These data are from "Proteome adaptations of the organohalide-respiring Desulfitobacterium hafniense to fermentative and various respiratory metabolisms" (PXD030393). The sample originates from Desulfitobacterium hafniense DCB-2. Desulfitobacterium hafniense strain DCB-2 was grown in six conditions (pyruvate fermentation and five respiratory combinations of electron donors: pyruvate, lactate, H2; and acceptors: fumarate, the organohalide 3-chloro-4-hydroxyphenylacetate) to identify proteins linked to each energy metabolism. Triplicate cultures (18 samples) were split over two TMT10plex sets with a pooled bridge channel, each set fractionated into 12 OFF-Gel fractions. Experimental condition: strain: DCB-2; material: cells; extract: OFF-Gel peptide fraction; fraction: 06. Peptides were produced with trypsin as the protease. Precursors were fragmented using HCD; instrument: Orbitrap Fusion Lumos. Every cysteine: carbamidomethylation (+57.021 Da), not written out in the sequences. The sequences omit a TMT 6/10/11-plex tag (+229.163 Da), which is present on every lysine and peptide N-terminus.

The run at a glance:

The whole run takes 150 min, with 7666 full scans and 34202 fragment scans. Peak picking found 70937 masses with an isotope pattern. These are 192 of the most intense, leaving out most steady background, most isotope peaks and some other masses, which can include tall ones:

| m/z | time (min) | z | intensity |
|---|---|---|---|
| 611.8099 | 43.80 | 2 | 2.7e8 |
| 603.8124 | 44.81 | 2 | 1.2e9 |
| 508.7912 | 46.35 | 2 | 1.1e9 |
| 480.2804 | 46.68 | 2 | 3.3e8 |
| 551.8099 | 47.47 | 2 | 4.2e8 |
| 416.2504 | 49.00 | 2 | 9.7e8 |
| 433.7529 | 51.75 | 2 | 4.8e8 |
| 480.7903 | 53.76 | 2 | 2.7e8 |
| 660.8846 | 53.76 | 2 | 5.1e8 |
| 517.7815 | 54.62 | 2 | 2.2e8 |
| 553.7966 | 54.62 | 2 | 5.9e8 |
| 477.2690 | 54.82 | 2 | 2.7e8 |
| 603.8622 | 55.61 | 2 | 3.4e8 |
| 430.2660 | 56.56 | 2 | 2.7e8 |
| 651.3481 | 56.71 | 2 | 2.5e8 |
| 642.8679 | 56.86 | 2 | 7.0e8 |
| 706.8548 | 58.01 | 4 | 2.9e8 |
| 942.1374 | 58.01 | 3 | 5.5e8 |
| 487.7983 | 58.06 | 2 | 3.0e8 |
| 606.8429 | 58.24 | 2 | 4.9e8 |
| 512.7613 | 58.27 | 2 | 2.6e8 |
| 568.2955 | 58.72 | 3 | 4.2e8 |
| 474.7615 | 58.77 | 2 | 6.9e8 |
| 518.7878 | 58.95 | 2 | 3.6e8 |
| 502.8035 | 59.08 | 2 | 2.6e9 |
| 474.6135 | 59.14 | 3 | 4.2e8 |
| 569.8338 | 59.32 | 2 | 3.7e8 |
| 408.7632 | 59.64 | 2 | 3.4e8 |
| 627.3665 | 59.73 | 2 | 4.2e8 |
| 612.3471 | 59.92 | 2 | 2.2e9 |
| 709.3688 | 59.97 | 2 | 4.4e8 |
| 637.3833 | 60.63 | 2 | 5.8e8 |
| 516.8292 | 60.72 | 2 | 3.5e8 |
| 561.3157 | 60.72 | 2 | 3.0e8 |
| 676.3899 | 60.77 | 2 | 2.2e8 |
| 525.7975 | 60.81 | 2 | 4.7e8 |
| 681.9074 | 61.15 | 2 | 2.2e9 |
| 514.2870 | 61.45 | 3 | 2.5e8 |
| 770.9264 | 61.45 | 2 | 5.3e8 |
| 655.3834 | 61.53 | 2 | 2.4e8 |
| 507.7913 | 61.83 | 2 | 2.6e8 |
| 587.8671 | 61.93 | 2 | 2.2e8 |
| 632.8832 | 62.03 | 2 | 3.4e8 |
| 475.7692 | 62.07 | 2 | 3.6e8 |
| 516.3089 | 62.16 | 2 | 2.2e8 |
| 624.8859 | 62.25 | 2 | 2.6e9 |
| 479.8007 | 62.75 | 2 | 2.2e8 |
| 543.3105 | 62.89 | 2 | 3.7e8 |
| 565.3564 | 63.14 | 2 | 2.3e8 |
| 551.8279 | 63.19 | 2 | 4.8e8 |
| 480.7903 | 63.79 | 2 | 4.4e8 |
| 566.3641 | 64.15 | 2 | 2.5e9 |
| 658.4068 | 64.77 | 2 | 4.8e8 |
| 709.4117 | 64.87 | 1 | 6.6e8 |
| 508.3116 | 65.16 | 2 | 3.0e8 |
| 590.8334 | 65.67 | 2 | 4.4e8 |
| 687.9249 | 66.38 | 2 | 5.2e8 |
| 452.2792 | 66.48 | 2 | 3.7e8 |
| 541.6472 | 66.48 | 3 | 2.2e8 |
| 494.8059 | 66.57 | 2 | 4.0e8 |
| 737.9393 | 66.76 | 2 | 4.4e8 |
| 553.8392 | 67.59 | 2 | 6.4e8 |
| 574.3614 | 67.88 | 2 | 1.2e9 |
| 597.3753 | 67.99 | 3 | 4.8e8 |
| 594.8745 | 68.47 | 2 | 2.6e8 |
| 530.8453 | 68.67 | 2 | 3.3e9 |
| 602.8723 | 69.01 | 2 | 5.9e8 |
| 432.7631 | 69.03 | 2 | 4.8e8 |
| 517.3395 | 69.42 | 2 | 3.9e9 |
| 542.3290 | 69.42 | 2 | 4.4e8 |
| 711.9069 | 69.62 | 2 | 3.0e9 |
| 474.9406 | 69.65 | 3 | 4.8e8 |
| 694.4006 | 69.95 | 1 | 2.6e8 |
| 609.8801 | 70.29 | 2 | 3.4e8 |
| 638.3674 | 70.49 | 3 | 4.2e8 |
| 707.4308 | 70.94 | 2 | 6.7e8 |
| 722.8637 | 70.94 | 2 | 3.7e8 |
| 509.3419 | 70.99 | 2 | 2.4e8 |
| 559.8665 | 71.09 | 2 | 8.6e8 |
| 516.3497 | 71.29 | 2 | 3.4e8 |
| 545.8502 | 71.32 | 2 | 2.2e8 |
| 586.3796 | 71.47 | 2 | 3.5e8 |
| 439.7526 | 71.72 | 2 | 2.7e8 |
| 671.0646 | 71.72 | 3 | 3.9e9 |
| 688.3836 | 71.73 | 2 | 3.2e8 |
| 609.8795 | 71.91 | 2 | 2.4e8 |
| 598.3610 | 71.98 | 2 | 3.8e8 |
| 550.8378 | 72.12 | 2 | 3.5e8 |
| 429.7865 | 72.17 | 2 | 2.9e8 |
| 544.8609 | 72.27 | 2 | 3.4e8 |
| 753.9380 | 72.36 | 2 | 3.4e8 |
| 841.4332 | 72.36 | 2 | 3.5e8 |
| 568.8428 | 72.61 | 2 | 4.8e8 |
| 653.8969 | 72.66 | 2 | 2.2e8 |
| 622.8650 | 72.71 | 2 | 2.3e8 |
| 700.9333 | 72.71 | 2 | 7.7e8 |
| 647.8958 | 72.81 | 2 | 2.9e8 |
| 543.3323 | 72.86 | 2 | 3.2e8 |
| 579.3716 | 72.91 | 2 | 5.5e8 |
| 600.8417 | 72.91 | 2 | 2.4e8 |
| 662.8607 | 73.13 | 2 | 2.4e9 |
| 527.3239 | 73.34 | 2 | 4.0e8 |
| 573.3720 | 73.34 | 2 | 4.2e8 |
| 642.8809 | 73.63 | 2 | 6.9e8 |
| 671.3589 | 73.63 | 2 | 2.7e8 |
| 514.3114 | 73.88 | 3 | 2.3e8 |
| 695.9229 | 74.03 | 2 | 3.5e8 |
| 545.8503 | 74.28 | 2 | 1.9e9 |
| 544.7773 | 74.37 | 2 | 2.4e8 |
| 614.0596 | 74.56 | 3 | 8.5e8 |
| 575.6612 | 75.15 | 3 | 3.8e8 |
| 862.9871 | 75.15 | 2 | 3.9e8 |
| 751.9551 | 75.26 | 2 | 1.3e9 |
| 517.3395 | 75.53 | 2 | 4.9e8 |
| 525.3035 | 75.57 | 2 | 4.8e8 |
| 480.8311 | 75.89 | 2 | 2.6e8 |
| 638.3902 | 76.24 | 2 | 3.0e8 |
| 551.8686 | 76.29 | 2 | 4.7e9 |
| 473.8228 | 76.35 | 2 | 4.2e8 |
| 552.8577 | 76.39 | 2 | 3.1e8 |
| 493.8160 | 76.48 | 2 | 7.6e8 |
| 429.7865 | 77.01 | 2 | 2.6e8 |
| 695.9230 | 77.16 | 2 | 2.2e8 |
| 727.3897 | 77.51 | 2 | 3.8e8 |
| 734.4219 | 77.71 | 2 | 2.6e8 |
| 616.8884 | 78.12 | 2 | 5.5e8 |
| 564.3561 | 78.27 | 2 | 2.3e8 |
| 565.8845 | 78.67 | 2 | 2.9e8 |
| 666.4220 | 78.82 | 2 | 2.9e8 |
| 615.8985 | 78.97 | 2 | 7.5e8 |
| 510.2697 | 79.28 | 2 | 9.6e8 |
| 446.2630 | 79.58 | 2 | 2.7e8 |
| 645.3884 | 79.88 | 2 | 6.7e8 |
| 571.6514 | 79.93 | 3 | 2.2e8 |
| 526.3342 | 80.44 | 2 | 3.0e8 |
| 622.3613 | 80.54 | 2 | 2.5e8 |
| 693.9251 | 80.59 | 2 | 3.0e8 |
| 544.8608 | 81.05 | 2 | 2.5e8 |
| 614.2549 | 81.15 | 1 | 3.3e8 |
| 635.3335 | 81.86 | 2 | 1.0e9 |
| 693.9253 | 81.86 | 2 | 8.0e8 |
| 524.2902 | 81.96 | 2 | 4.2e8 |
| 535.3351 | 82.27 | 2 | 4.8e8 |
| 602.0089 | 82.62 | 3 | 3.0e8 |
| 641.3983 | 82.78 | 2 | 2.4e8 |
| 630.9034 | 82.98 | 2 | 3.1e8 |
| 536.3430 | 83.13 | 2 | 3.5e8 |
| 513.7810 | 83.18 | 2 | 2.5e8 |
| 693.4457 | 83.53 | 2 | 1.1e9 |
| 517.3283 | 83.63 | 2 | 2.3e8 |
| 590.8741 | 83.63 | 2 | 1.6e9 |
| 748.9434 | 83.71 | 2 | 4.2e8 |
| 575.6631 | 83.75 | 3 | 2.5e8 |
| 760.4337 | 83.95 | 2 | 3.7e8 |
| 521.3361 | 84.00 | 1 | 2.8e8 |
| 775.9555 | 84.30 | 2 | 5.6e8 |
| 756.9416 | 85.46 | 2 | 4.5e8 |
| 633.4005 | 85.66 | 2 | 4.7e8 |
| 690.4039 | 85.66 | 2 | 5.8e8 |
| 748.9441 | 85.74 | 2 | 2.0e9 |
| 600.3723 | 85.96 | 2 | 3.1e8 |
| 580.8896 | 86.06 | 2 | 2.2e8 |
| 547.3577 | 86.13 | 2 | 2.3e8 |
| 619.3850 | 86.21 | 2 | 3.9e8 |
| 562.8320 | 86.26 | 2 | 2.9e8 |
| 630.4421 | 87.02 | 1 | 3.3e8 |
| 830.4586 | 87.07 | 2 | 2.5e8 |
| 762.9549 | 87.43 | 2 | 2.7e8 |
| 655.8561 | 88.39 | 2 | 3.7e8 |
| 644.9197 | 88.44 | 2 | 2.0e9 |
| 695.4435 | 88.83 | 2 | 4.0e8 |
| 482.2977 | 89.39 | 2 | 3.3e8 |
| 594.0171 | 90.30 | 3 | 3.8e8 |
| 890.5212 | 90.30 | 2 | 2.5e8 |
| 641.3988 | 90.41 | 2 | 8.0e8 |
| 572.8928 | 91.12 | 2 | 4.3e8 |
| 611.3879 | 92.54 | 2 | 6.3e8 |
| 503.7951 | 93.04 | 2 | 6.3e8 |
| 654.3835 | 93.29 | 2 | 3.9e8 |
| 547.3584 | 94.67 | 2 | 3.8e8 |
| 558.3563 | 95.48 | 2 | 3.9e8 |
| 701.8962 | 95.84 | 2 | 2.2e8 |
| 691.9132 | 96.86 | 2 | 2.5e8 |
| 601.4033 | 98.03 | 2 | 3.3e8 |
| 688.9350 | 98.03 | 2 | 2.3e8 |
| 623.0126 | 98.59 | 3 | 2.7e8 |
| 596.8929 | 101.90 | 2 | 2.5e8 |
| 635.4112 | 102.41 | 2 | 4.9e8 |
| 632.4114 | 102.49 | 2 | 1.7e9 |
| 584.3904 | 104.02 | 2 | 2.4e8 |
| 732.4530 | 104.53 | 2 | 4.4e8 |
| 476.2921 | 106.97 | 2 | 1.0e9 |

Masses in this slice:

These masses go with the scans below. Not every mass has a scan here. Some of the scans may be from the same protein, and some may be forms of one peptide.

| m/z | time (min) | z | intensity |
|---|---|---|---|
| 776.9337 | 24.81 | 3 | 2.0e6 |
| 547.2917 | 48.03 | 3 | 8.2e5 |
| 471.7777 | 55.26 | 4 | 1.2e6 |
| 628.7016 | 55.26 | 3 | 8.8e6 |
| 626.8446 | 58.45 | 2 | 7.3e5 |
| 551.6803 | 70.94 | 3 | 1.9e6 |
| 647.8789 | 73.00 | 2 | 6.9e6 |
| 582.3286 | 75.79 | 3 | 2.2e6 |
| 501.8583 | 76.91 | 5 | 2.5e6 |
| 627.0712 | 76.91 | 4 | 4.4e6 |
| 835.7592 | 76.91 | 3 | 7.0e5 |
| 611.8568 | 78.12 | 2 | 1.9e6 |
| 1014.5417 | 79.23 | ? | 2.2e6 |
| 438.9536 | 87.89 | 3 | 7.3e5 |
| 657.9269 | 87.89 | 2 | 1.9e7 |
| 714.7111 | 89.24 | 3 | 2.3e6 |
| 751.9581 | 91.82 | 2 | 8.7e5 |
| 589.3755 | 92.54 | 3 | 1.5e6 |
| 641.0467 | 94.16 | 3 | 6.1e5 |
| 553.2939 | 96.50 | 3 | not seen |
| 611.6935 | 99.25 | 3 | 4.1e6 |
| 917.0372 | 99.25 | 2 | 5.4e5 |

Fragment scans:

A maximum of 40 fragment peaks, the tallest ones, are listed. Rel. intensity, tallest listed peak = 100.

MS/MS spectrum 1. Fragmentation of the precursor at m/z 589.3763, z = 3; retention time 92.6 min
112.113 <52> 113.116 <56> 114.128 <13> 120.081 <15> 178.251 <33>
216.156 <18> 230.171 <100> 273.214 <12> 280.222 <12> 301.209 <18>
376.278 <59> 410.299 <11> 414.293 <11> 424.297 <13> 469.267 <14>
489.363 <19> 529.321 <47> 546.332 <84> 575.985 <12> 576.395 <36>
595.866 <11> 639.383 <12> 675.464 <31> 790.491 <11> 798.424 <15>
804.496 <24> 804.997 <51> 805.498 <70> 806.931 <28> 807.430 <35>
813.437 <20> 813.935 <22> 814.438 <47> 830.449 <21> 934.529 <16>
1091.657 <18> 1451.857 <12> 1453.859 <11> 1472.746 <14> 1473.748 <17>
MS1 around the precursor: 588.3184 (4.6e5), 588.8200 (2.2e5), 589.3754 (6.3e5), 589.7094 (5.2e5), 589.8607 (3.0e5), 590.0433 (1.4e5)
Peak annotations:
- 120.081: immonium F
- 230.171: intact tag
- 376.278: y1
- 424.297: b3++
- 489.363: y2
- 546.332: b5++
- 576.395: y3
- 595.866: b6++
- 639.383: b7++
- 675.464: y4
- 790.491: y5
- 1091.657: b5
Match: KLFEDVSLK, 99%

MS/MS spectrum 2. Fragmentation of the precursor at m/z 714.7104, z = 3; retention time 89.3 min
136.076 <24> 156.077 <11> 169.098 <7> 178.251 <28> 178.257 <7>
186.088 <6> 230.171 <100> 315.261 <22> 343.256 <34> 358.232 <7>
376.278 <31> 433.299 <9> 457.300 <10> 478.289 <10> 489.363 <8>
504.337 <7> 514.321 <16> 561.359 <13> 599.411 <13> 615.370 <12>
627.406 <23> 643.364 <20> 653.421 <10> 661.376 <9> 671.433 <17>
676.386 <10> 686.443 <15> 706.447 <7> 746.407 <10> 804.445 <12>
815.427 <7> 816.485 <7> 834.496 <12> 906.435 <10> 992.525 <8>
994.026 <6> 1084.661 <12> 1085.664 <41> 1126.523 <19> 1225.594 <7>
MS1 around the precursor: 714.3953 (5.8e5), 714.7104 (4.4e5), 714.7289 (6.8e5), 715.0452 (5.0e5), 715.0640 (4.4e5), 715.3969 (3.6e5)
Peak annotations:
- 136.076: immonium Y
- 186.088: internal GAG
- 230.171: intact tag
- 376.278: y1
- 433.299: y2
- 478.289: b2
- 504.337: y3
- 561.359: y4
- 676.386: y5
- 746.407: b5
- 804.445: y7
- 906.435: b6
- 1126.523: b8
- 1225.594: b9
Match: FTPGNCYGVIGAN[+0.9840]GAGK, 99%

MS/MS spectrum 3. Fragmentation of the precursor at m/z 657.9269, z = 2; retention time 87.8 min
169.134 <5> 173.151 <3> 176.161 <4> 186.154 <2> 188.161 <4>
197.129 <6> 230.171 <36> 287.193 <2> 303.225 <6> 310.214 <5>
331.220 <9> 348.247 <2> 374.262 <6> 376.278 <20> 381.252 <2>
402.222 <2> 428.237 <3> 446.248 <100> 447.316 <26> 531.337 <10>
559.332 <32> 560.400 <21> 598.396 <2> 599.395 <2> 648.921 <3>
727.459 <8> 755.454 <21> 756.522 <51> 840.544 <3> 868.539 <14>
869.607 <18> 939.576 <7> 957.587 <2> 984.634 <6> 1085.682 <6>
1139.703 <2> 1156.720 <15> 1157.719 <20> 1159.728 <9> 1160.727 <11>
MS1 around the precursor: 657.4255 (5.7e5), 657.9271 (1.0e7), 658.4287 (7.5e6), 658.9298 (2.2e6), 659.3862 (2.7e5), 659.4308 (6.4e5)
Peak annotations:
- 169.134: internal PV-CO
- 197.129: internal PV
- 230.171: intact tag
- 303.225: a1
- 310.214: internal LPV
- 331.220: b1
- 376.278: y1
- 381.252: internal PVIA
- 428.237: b2-H2O
- 446.248: b2
- 447.316: y2
- 531.337: a3
- 559.332: b3
- 560.400: y3
- 648.921: precursor-H2O++
- 727.459: a5
- 755.454: b5
- 756.522: y5
- 840.544: a6
- 868.539: b6
- 869.607: y6
- 939.576: b7
- 984.634: y7
Match: TDLPVIAK, 99%

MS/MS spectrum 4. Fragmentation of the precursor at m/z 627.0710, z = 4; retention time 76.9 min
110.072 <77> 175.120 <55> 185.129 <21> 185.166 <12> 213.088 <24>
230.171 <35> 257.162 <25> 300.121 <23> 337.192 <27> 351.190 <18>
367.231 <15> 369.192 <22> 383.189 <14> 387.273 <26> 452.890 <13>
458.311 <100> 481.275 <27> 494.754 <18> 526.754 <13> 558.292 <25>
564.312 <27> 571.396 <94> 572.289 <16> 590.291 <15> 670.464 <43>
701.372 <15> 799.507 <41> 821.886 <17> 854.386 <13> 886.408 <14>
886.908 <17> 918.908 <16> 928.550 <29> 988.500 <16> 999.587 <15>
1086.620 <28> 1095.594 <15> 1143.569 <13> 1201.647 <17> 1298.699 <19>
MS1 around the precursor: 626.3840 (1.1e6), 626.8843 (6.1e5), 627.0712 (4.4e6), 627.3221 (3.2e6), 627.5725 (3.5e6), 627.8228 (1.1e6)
Peak annotations:
- 110.072: immonium H
- 175.120: y1
- 185.129: internal IA
- 213.088: internal PD
- 230.171: intact tag
- 257.162: y2-NH3
- 300.121: internal PDS
- 367.231: b1
- 383.189: b5++
- 387.273: y3
- 458.311: y4
- 481.275: b3
- 526.754: b8-H2O++
- 564.312: b4-CH4SO
- 571.396: y5
- 670.464: y6
- 701.372: b5-CH4SO
- 799.507: y7
- 928.550: y8
- 999.587: y9
- 1086.620: y10
- 1143.569: b9-CH4SO
- 1201.647: y11
- 1298.699: y12
Match: HGGM[+15.9949]HFGTHPDSAEEVIALVR, 99%

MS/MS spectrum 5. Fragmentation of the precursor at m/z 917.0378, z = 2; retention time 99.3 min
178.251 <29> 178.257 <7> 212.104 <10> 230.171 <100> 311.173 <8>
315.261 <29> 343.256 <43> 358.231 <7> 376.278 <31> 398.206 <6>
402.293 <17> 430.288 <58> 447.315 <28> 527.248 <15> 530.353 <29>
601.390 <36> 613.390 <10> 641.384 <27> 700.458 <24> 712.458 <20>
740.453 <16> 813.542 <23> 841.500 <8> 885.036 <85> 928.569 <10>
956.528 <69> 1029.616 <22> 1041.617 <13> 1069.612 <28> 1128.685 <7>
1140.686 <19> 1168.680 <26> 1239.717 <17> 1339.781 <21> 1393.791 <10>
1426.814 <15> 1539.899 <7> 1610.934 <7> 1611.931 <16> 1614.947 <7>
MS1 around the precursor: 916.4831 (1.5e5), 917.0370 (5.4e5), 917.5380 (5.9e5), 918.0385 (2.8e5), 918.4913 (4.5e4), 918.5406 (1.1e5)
Peak annotations:
- 212.104: internal PN
- 230.171: intact tag
- 311.173: internal PNV
- 315.261: a1
- 343.256: b1
- 376.278: y1
- 398.206: internal SPNV
- 402.293: a2
- 430.288: b2
- 447.315: y2
- 527.248: internal PNVTD
- 530.353: y3-CH4SO
- 601.390: y4-CH4SO
- 613.390: a4
- 641.384: b4
- 700.458: y5-CH4SO
- 712.458: a5
- 740.453: b5
- 813.542: y6-CH4SO
- 841.500: b6
- 885.036: precursor-CH4SO++
- 928.569: y7-CH4SO
- 956.528: b7
- 1029.616: y8-CH4SO
- 1041.617: a8
- 1069.612: b8
- 1128.685: y9-CH4SO
- 1140.686: a9
- 1168.680: b9
- 1239.717: b10
- 1339.781: y11-CH4SO
- 1393.791: b12-CH4SO
- 1426.814: y12-CH4SO
Match: LSPNVTDIVAM[+15.9949]AK, 99%

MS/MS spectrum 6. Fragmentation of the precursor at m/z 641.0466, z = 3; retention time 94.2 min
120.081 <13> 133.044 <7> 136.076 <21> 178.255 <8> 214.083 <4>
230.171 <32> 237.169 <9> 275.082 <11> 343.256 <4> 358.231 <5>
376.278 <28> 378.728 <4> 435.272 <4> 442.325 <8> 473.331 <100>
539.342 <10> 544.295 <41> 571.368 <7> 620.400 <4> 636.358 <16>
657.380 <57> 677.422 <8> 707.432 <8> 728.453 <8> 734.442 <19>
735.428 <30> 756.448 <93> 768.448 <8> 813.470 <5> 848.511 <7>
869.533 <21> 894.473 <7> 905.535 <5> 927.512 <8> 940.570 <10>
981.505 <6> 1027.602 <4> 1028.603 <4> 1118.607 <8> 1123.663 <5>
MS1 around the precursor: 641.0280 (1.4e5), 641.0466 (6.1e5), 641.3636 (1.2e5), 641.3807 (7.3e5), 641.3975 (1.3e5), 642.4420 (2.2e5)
Peak annotations:
- 136.076: immonium Y
- 230.171: intact tag
- 343.256: b1
- 376.278: y1
- 442.325: b2
- 539.342: y2
- 571.368: b3
- 768.448: y4
- 813.470: b5
- 927.512: b6
Match: LVEQNNLLTQYK, 99%
Looks chimeric with: QADLVIASCGGFPK (3+), giving y2 473.331, b3 544.295, y3 620.400, b4 657.380, y4 677.422, y5 734.442, b5 756.448, b6 869.533, y6 894.473, b7 940.570, y7 981.505, b8 1027.602

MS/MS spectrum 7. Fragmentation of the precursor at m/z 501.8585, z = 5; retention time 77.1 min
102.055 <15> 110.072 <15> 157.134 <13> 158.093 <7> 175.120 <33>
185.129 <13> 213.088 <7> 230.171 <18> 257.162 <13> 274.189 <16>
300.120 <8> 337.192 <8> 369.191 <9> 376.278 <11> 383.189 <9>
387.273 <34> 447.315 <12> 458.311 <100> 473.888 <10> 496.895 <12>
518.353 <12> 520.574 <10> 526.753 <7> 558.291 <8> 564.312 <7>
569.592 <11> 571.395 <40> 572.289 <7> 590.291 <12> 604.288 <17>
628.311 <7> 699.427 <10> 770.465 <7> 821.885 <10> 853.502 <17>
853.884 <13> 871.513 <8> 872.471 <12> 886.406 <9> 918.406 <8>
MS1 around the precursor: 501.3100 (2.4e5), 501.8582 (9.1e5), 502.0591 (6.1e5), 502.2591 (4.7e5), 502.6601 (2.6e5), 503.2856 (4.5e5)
The same neutral mass as scan 4, at another charge and at about the same time. Shared peaks include scan 4's b5++, y1, y3, y4 and y5.
Peak annotations:
- 102.055: immonium E
- 110.072: immonium H
- 157.134: internal IA-CO
- 158.093: y1-NH3
- 175.120: y1
- 185.129: internal IA
- 213.088: internal PD
- 230.171: intact tag
- 257.162: y2-NH3
- 274.189: y2
- 300.120: internal PDS
- 383.189: b5++
- 387.273: y3
- 458.311: y4
- 473.888: b11+++
- 526.753: b8-H2O++
- 564.312: b4-CH4SO
- 569.592: b14+++
- 571.395: y5
- 604.288: b9++
- 628.311: b4
- 853.884: b14++
- 918.406: b15++
Match: HGGM[+15.9949]HFGTHPDSAEEVIALVR, 99%

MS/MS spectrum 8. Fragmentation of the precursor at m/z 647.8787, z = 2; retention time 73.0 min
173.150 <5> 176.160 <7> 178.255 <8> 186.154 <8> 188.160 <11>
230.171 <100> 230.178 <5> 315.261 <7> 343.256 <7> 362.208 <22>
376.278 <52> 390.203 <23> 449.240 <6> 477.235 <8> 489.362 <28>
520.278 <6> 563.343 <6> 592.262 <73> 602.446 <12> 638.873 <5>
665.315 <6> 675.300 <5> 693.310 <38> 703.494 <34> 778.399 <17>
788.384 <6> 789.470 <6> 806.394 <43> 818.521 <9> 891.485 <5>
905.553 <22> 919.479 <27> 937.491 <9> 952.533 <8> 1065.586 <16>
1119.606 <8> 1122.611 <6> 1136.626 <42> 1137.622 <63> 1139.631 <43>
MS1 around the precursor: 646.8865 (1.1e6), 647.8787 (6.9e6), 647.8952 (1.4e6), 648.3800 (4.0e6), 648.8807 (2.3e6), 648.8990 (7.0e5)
Peak annotations:
- 230.171: intact tag
- 362.208: a1
- 376.278: y1
- 390.203: b1
- 449.240: a2
- 477.235: b2
- 489.362: y2
- 592.262: b3
- 602.446: y3
- 638.873: precursor-H2O++
- 665.315: a4
- 675.300: b4-H2O
- 693.310: b4
- 703.494: y4
- 778.399: a5
- 788.384: b5-H2O
- 806.394: b5
- 818.521: y5
- 891.485: a6
- 905.553: y6
- 919.479: b6
Match: CSDTLLK, 99%

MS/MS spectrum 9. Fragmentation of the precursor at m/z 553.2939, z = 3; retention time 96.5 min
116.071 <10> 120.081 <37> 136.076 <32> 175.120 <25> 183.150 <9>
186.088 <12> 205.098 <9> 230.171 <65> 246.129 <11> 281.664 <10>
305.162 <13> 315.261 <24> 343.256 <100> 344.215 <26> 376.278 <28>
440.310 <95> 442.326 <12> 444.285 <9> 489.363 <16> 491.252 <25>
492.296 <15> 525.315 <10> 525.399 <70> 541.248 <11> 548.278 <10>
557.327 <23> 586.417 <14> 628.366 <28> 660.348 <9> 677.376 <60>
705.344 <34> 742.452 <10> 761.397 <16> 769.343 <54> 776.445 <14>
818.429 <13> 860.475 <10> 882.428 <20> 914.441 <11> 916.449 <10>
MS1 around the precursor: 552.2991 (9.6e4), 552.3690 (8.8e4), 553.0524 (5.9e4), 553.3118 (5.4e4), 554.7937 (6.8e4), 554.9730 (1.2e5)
Peak annotations:
- 120.081: immonium F
- 136.076: immonium Y
- 175.120: y1
- 230.171: intact tag
- 305.162: y2-NH3
- 344.215: b1
- 491.252: b2
- 492.296: y4
- 660.348: y6-NH3
- 677.376: y6
- 705.344: b4-CH4SO
- 769.343: b4
- 776.445: y7
- 818.429: b5-CH4SO
- 882.428: b5
Match: NM[+15.9949]YDLVGQGLFR, 95%

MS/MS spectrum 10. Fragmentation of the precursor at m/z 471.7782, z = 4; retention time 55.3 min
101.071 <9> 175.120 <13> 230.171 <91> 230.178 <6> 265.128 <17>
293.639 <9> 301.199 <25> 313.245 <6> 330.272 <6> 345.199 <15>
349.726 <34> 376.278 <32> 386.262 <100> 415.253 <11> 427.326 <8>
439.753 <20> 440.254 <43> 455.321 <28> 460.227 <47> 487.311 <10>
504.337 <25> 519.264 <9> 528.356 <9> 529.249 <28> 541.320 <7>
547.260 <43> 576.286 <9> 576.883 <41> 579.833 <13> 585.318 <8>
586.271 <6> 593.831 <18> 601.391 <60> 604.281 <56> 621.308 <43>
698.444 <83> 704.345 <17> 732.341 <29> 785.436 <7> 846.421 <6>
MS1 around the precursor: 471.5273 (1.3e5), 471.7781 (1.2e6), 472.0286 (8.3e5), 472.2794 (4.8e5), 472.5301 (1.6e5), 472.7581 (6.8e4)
Peak annotations:
- 101.071: immonium Q
- 230.171: intact tag
- 301.199: y3++
- 345.199: b1
- 349.726: y4++
- 376.278: y1
- 427.326: internal PK-CO
- 455.321: internal PK
- 460.227: b2
- 487.311: y2-NH3
- 504.337: y2
- 519.264: a3
- 528.356: y5++
- 529.249: b3-H2O
- 547.260: b3
- 576.286: a4
- 576.883: y6++
- 585.318: b7-NH3++
- 586.271: b4-H2O
- 593.831: b7++
- 601.391: y3
- 604.281: b4
- 698.444: y4
- 704.345: a5
- 732.341: b5
Match: DDSGQPKPPQK, 99%

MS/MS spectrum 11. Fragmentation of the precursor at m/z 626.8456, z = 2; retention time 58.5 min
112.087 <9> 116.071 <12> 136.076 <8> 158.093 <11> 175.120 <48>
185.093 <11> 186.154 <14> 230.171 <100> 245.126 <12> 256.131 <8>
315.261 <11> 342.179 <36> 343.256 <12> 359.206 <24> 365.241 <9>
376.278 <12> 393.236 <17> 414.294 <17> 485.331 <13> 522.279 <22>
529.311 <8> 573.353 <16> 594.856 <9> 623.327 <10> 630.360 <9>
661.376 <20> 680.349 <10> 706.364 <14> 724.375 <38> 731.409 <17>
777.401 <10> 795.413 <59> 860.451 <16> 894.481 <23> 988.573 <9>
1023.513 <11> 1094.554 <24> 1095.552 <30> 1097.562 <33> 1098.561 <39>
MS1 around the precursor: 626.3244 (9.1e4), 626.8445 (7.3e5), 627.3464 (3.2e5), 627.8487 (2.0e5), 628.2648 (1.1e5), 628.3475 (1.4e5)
Peak annotations:
- 112.087: immonium R-NH3
- 136.076: immonium Y
- 158.093: y1-NH3
- 175.120: y1
- 185.093: internal PS
- 230.171: intact tag
- 245.126: y2-NH3
- 342.179: y3-NH3
- 359.206: y3
- 365.241: a1
- 393.236: b1
- 522.279: b2
- 529.311: y5
- 623.327: b3
- 630.360: y6
- 706.364: b4-H2O
- 724.375: b4
- 731.409: y7
- 777.401: b5-H2O
- 795.413: b5
- 860.451: y8
- 894.481: b6
Match: YETTAVPSR, 99%

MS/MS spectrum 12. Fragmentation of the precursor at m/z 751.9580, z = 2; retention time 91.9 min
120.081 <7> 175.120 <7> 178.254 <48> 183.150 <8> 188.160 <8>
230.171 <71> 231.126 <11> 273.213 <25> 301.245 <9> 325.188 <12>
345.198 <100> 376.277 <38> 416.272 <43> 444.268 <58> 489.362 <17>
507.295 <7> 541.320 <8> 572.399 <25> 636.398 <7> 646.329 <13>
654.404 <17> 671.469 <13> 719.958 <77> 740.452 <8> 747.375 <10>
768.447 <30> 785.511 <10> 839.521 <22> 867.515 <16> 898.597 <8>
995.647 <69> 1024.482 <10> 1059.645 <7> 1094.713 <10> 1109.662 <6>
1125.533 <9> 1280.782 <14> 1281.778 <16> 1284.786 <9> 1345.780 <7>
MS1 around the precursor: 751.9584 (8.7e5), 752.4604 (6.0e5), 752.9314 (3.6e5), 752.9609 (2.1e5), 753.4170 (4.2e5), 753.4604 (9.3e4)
Peak annotations:
- 230.171: intact tag
- 325.188: internal PLN
- 345.198: b1
- 376.277: y1
- 416.272: a2
- 444.268: b2
- 489.362: y2
- 541.320: b3
- 572.399: y3-CH4SO
- 636.398: y3
- 654.404: b4
- 671.469: y4-CH4SO
- 719.958: precursor-CH4SO++
- 740.452: a5
- 768.447: b5
- 785.511: y5-CH4SO
- 839.521: a6
- 867.515: b6
- 898.597: y6-CH4SO
- 995.647: y7-CH4SO
- 1059.645: y7
- 1094.713: y8-CH4SO
Match: DVPLNVM[+15.9949]IK, 99%

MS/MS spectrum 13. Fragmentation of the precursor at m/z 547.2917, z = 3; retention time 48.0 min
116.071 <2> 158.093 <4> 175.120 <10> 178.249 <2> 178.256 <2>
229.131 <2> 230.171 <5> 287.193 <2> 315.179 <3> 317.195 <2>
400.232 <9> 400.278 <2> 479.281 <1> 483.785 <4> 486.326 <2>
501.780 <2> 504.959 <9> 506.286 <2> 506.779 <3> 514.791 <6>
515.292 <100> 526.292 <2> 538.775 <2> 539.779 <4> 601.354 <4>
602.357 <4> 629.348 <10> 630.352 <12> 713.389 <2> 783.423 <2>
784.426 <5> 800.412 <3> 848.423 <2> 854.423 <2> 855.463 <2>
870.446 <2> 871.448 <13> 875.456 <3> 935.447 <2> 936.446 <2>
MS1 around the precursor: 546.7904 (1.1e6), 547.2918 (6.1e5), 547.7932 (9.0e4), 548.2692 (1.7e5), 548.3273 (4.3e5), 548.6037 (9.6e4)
Peak annotations: no ion series assigned
Match: no reliable match

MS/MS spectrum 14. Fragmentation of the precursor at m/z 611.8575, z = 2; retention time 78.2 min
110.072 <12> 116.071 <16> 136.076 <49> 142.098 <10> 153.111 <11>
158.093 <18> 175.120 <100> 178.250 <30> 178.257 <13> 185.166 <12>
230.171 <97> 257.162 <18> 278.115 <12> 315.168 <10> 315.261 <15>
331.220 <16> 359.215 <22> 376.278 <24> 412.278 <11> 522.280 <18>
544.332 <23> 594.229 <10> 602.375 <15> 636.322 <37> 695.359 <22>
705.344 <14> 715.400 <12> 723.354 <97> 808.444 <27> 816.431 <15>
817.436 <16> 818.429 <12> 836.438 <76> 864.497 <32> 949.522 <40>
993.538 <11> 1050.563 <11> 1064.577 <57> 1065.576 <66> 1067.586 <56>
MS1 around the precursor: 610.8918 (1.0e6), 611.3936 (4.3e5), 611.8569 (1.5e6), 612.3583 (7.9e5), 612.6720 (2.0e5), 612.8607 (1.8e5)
Peak annotations:
- 136.076: immonium Y
- 158.093: y1-NH3
- 175.120: y1
- 230.171: intact tag
- 257.162: y2-NH3
- 278.115: internal YN
- 315.168: internal NSL
- 331.220: a1
- 359.215: b1
- 522.280: b2
- 636.322: b3
- 695.359: a4
- 705.344: b4-H2O
- 723.354: b4
- 808.444: a5
- 818.429: b5-H2O
- 836.438: b5
- 864.497: y7
- 949.522: b6
Match: EYNSLLVR, 99%

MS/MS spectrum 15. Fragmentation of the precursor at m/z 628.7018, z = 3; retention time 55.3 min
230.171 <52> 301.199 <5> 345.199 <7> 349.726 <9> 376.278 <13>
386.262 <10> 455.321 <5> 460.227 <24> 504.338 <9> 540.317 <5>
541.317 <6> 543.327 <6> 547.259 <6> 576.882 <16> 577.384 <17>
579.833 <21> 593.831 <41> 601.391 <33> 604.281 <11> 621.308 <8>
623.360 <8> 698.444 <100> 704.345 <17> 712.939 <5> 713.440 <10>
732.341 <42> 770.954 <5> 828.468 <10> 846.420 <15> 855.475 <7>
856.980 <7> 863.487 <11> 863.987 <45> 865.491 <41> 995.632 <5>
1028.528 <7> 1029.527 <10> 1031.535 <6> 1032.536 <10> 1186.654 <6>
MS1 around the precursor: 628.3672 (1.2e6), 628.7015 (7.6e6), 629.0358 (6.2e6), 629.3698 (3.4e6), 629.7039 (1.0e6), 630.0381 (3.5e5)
Same neutral mass as scan 10, in a different charge state and at about the same time. The peaks in common include that scan's b7++, y1, y2, y3, y3++, y4, y4++ and y6++.
Peak annotations:
- 230.171: intact tag
- 301.199: y3++
- 345.199: b1
- 349.726: y4++
- 376.278: y1
- 455.321: internal PK
- 460.227: b2
- 504.338: y2
- 547.259: b3
- 576.882: y6++
- 577.384: y6++ M+1
- 593.831: b7++
- 601.391: y3
- 604.281: b4
- 698.444: y4
- 704.345: a5
- 712.939: y9++
- 732.341: b5
- 1186.654: b7
Match: DDSGQPKPPQK, 99%

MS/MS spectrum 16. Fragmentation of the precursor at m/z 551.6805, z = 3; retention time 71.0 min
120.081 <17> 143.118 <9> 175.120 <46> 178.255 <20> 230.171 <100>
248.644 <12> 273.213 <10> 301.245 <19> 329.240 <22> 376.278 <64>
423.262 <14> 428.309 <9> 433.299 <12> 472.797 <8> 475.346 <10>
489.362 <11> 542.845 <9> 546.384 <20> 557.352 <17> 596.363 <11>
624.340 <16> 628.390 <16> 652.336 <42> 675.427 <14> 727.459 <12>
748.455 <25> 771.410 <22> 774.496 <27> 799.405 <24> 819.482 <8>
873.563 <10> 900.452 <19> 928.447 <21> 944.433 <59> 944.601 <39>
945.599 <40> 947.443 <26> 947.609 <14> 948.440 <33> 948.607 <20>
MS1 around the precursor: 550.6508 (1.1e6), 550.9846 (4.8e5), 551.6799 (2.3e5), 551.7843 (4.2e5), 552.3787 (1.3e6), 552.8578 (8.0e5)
Peak annotations:
- 230.171: intact tag
- 376.278: y1
- 423.262: b3++
- 433.299: y2
- 472.797: b4++
- 596.363: y3
Match: EKEVLYGK, 90%

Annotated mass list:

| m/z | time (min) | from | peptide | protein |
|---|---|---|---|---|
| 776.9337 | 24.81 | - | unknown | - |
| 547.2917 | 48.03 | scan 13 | unknown | - |
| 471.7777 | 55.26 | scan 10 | DDSGQPKPPQK | Sigma54 specific transcriptional regulator, Fis family (B8FXK8) |
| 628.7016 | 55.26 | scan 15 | DDSGQPKPPQK | Sigma54 specific transcriptional regulator, Fis family (B8FXK8) |
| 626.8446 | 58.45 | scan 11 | YETTAVPSR | ATP-dependent endonuclease of the OLD family-like protein (B8FV59) |
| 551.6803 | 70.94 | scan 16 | EKEVLYGK | ABC transporter related (B8FP85) |
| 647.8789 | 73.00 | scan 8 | CSDTLLK | Sigma54 specific transcriptional regulator, Fis family (B8FXK8) |
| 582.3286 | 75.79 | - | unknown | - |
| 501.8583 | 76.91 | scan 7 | HGGM[+15.9949]HFGTHPDSAEEVIALVR | pyrD |
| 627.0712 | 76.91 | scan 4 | HGGM[+15.9949]HFGTHPDSAEEVIALVR | pyrD |
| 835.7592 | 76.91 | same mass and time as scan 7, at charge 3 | HGGM[+15.9949]HFGTHPDSAEEVIALVR | pyrD |
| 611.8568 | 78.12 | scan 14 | EYNSLLVR | Sigma54 specific transcriptional regulator, Fis family (B8FXK8) |
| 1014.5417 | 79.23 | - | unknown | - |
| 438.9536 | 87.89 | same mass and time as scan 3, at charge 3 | TDLPVIAK | pyrD |
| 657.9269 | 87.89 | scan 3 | TDLPVIAK | pyrD |
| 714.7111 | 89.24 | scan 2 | FTPGNCYGVIGAN[+0.9840]GAGK | ABC transporter related (B8FP85) |
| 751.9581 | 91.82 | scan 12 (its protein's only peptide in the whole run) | DVPLNVM[+15.9949]IK | Transcriptional regulator, XRE family (B8FUT4) (rests on one peptide) |
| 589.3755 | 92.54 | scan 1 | KLFEDVSLK | ABC transporter related (B8FP85) |
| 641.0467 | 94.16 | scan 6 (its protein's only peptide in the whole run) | LVEQNNLLTQYK | Peptidase M56 BlaR1 (B8FR59) (rests on one peptide) |
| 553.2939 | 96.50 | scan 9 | NM[+15.9949]YDLVGQGLFR | Sigma54 specific transcriptional regulator, Fis family (B8FXK8) |
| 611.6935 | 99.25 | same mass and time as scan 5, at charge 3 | LSPNVTDIVAM[+15.9949]AK | pyrD |
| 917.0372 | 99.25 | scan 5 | LSPNVTDIVAM[+15.9949]AK | pyrD |

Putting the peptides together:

- Scans 1, 2 and 16: 3 peptides of ABC transporter related (Dhaf_1560, B8FP85). These scans cover residues 39-64 and 122-129 of its 554 residues.
- Scans 3, 4, 5 and 7: 3 peptides of Dihydroorotate dehydrogenase (pyrD, B8FT08). These scans cover residues 147-167 and 170-190 of its 314 residues.
- Scans 8, 9, 10, 14 and 15: 4 peptides of Sigma54 specific transcriptional regulator, Fis family (Dhaf_4608, B8FXK8). These scans cover residues 53-59, 64-71, 269-279 and 490-501 of its 666 residues.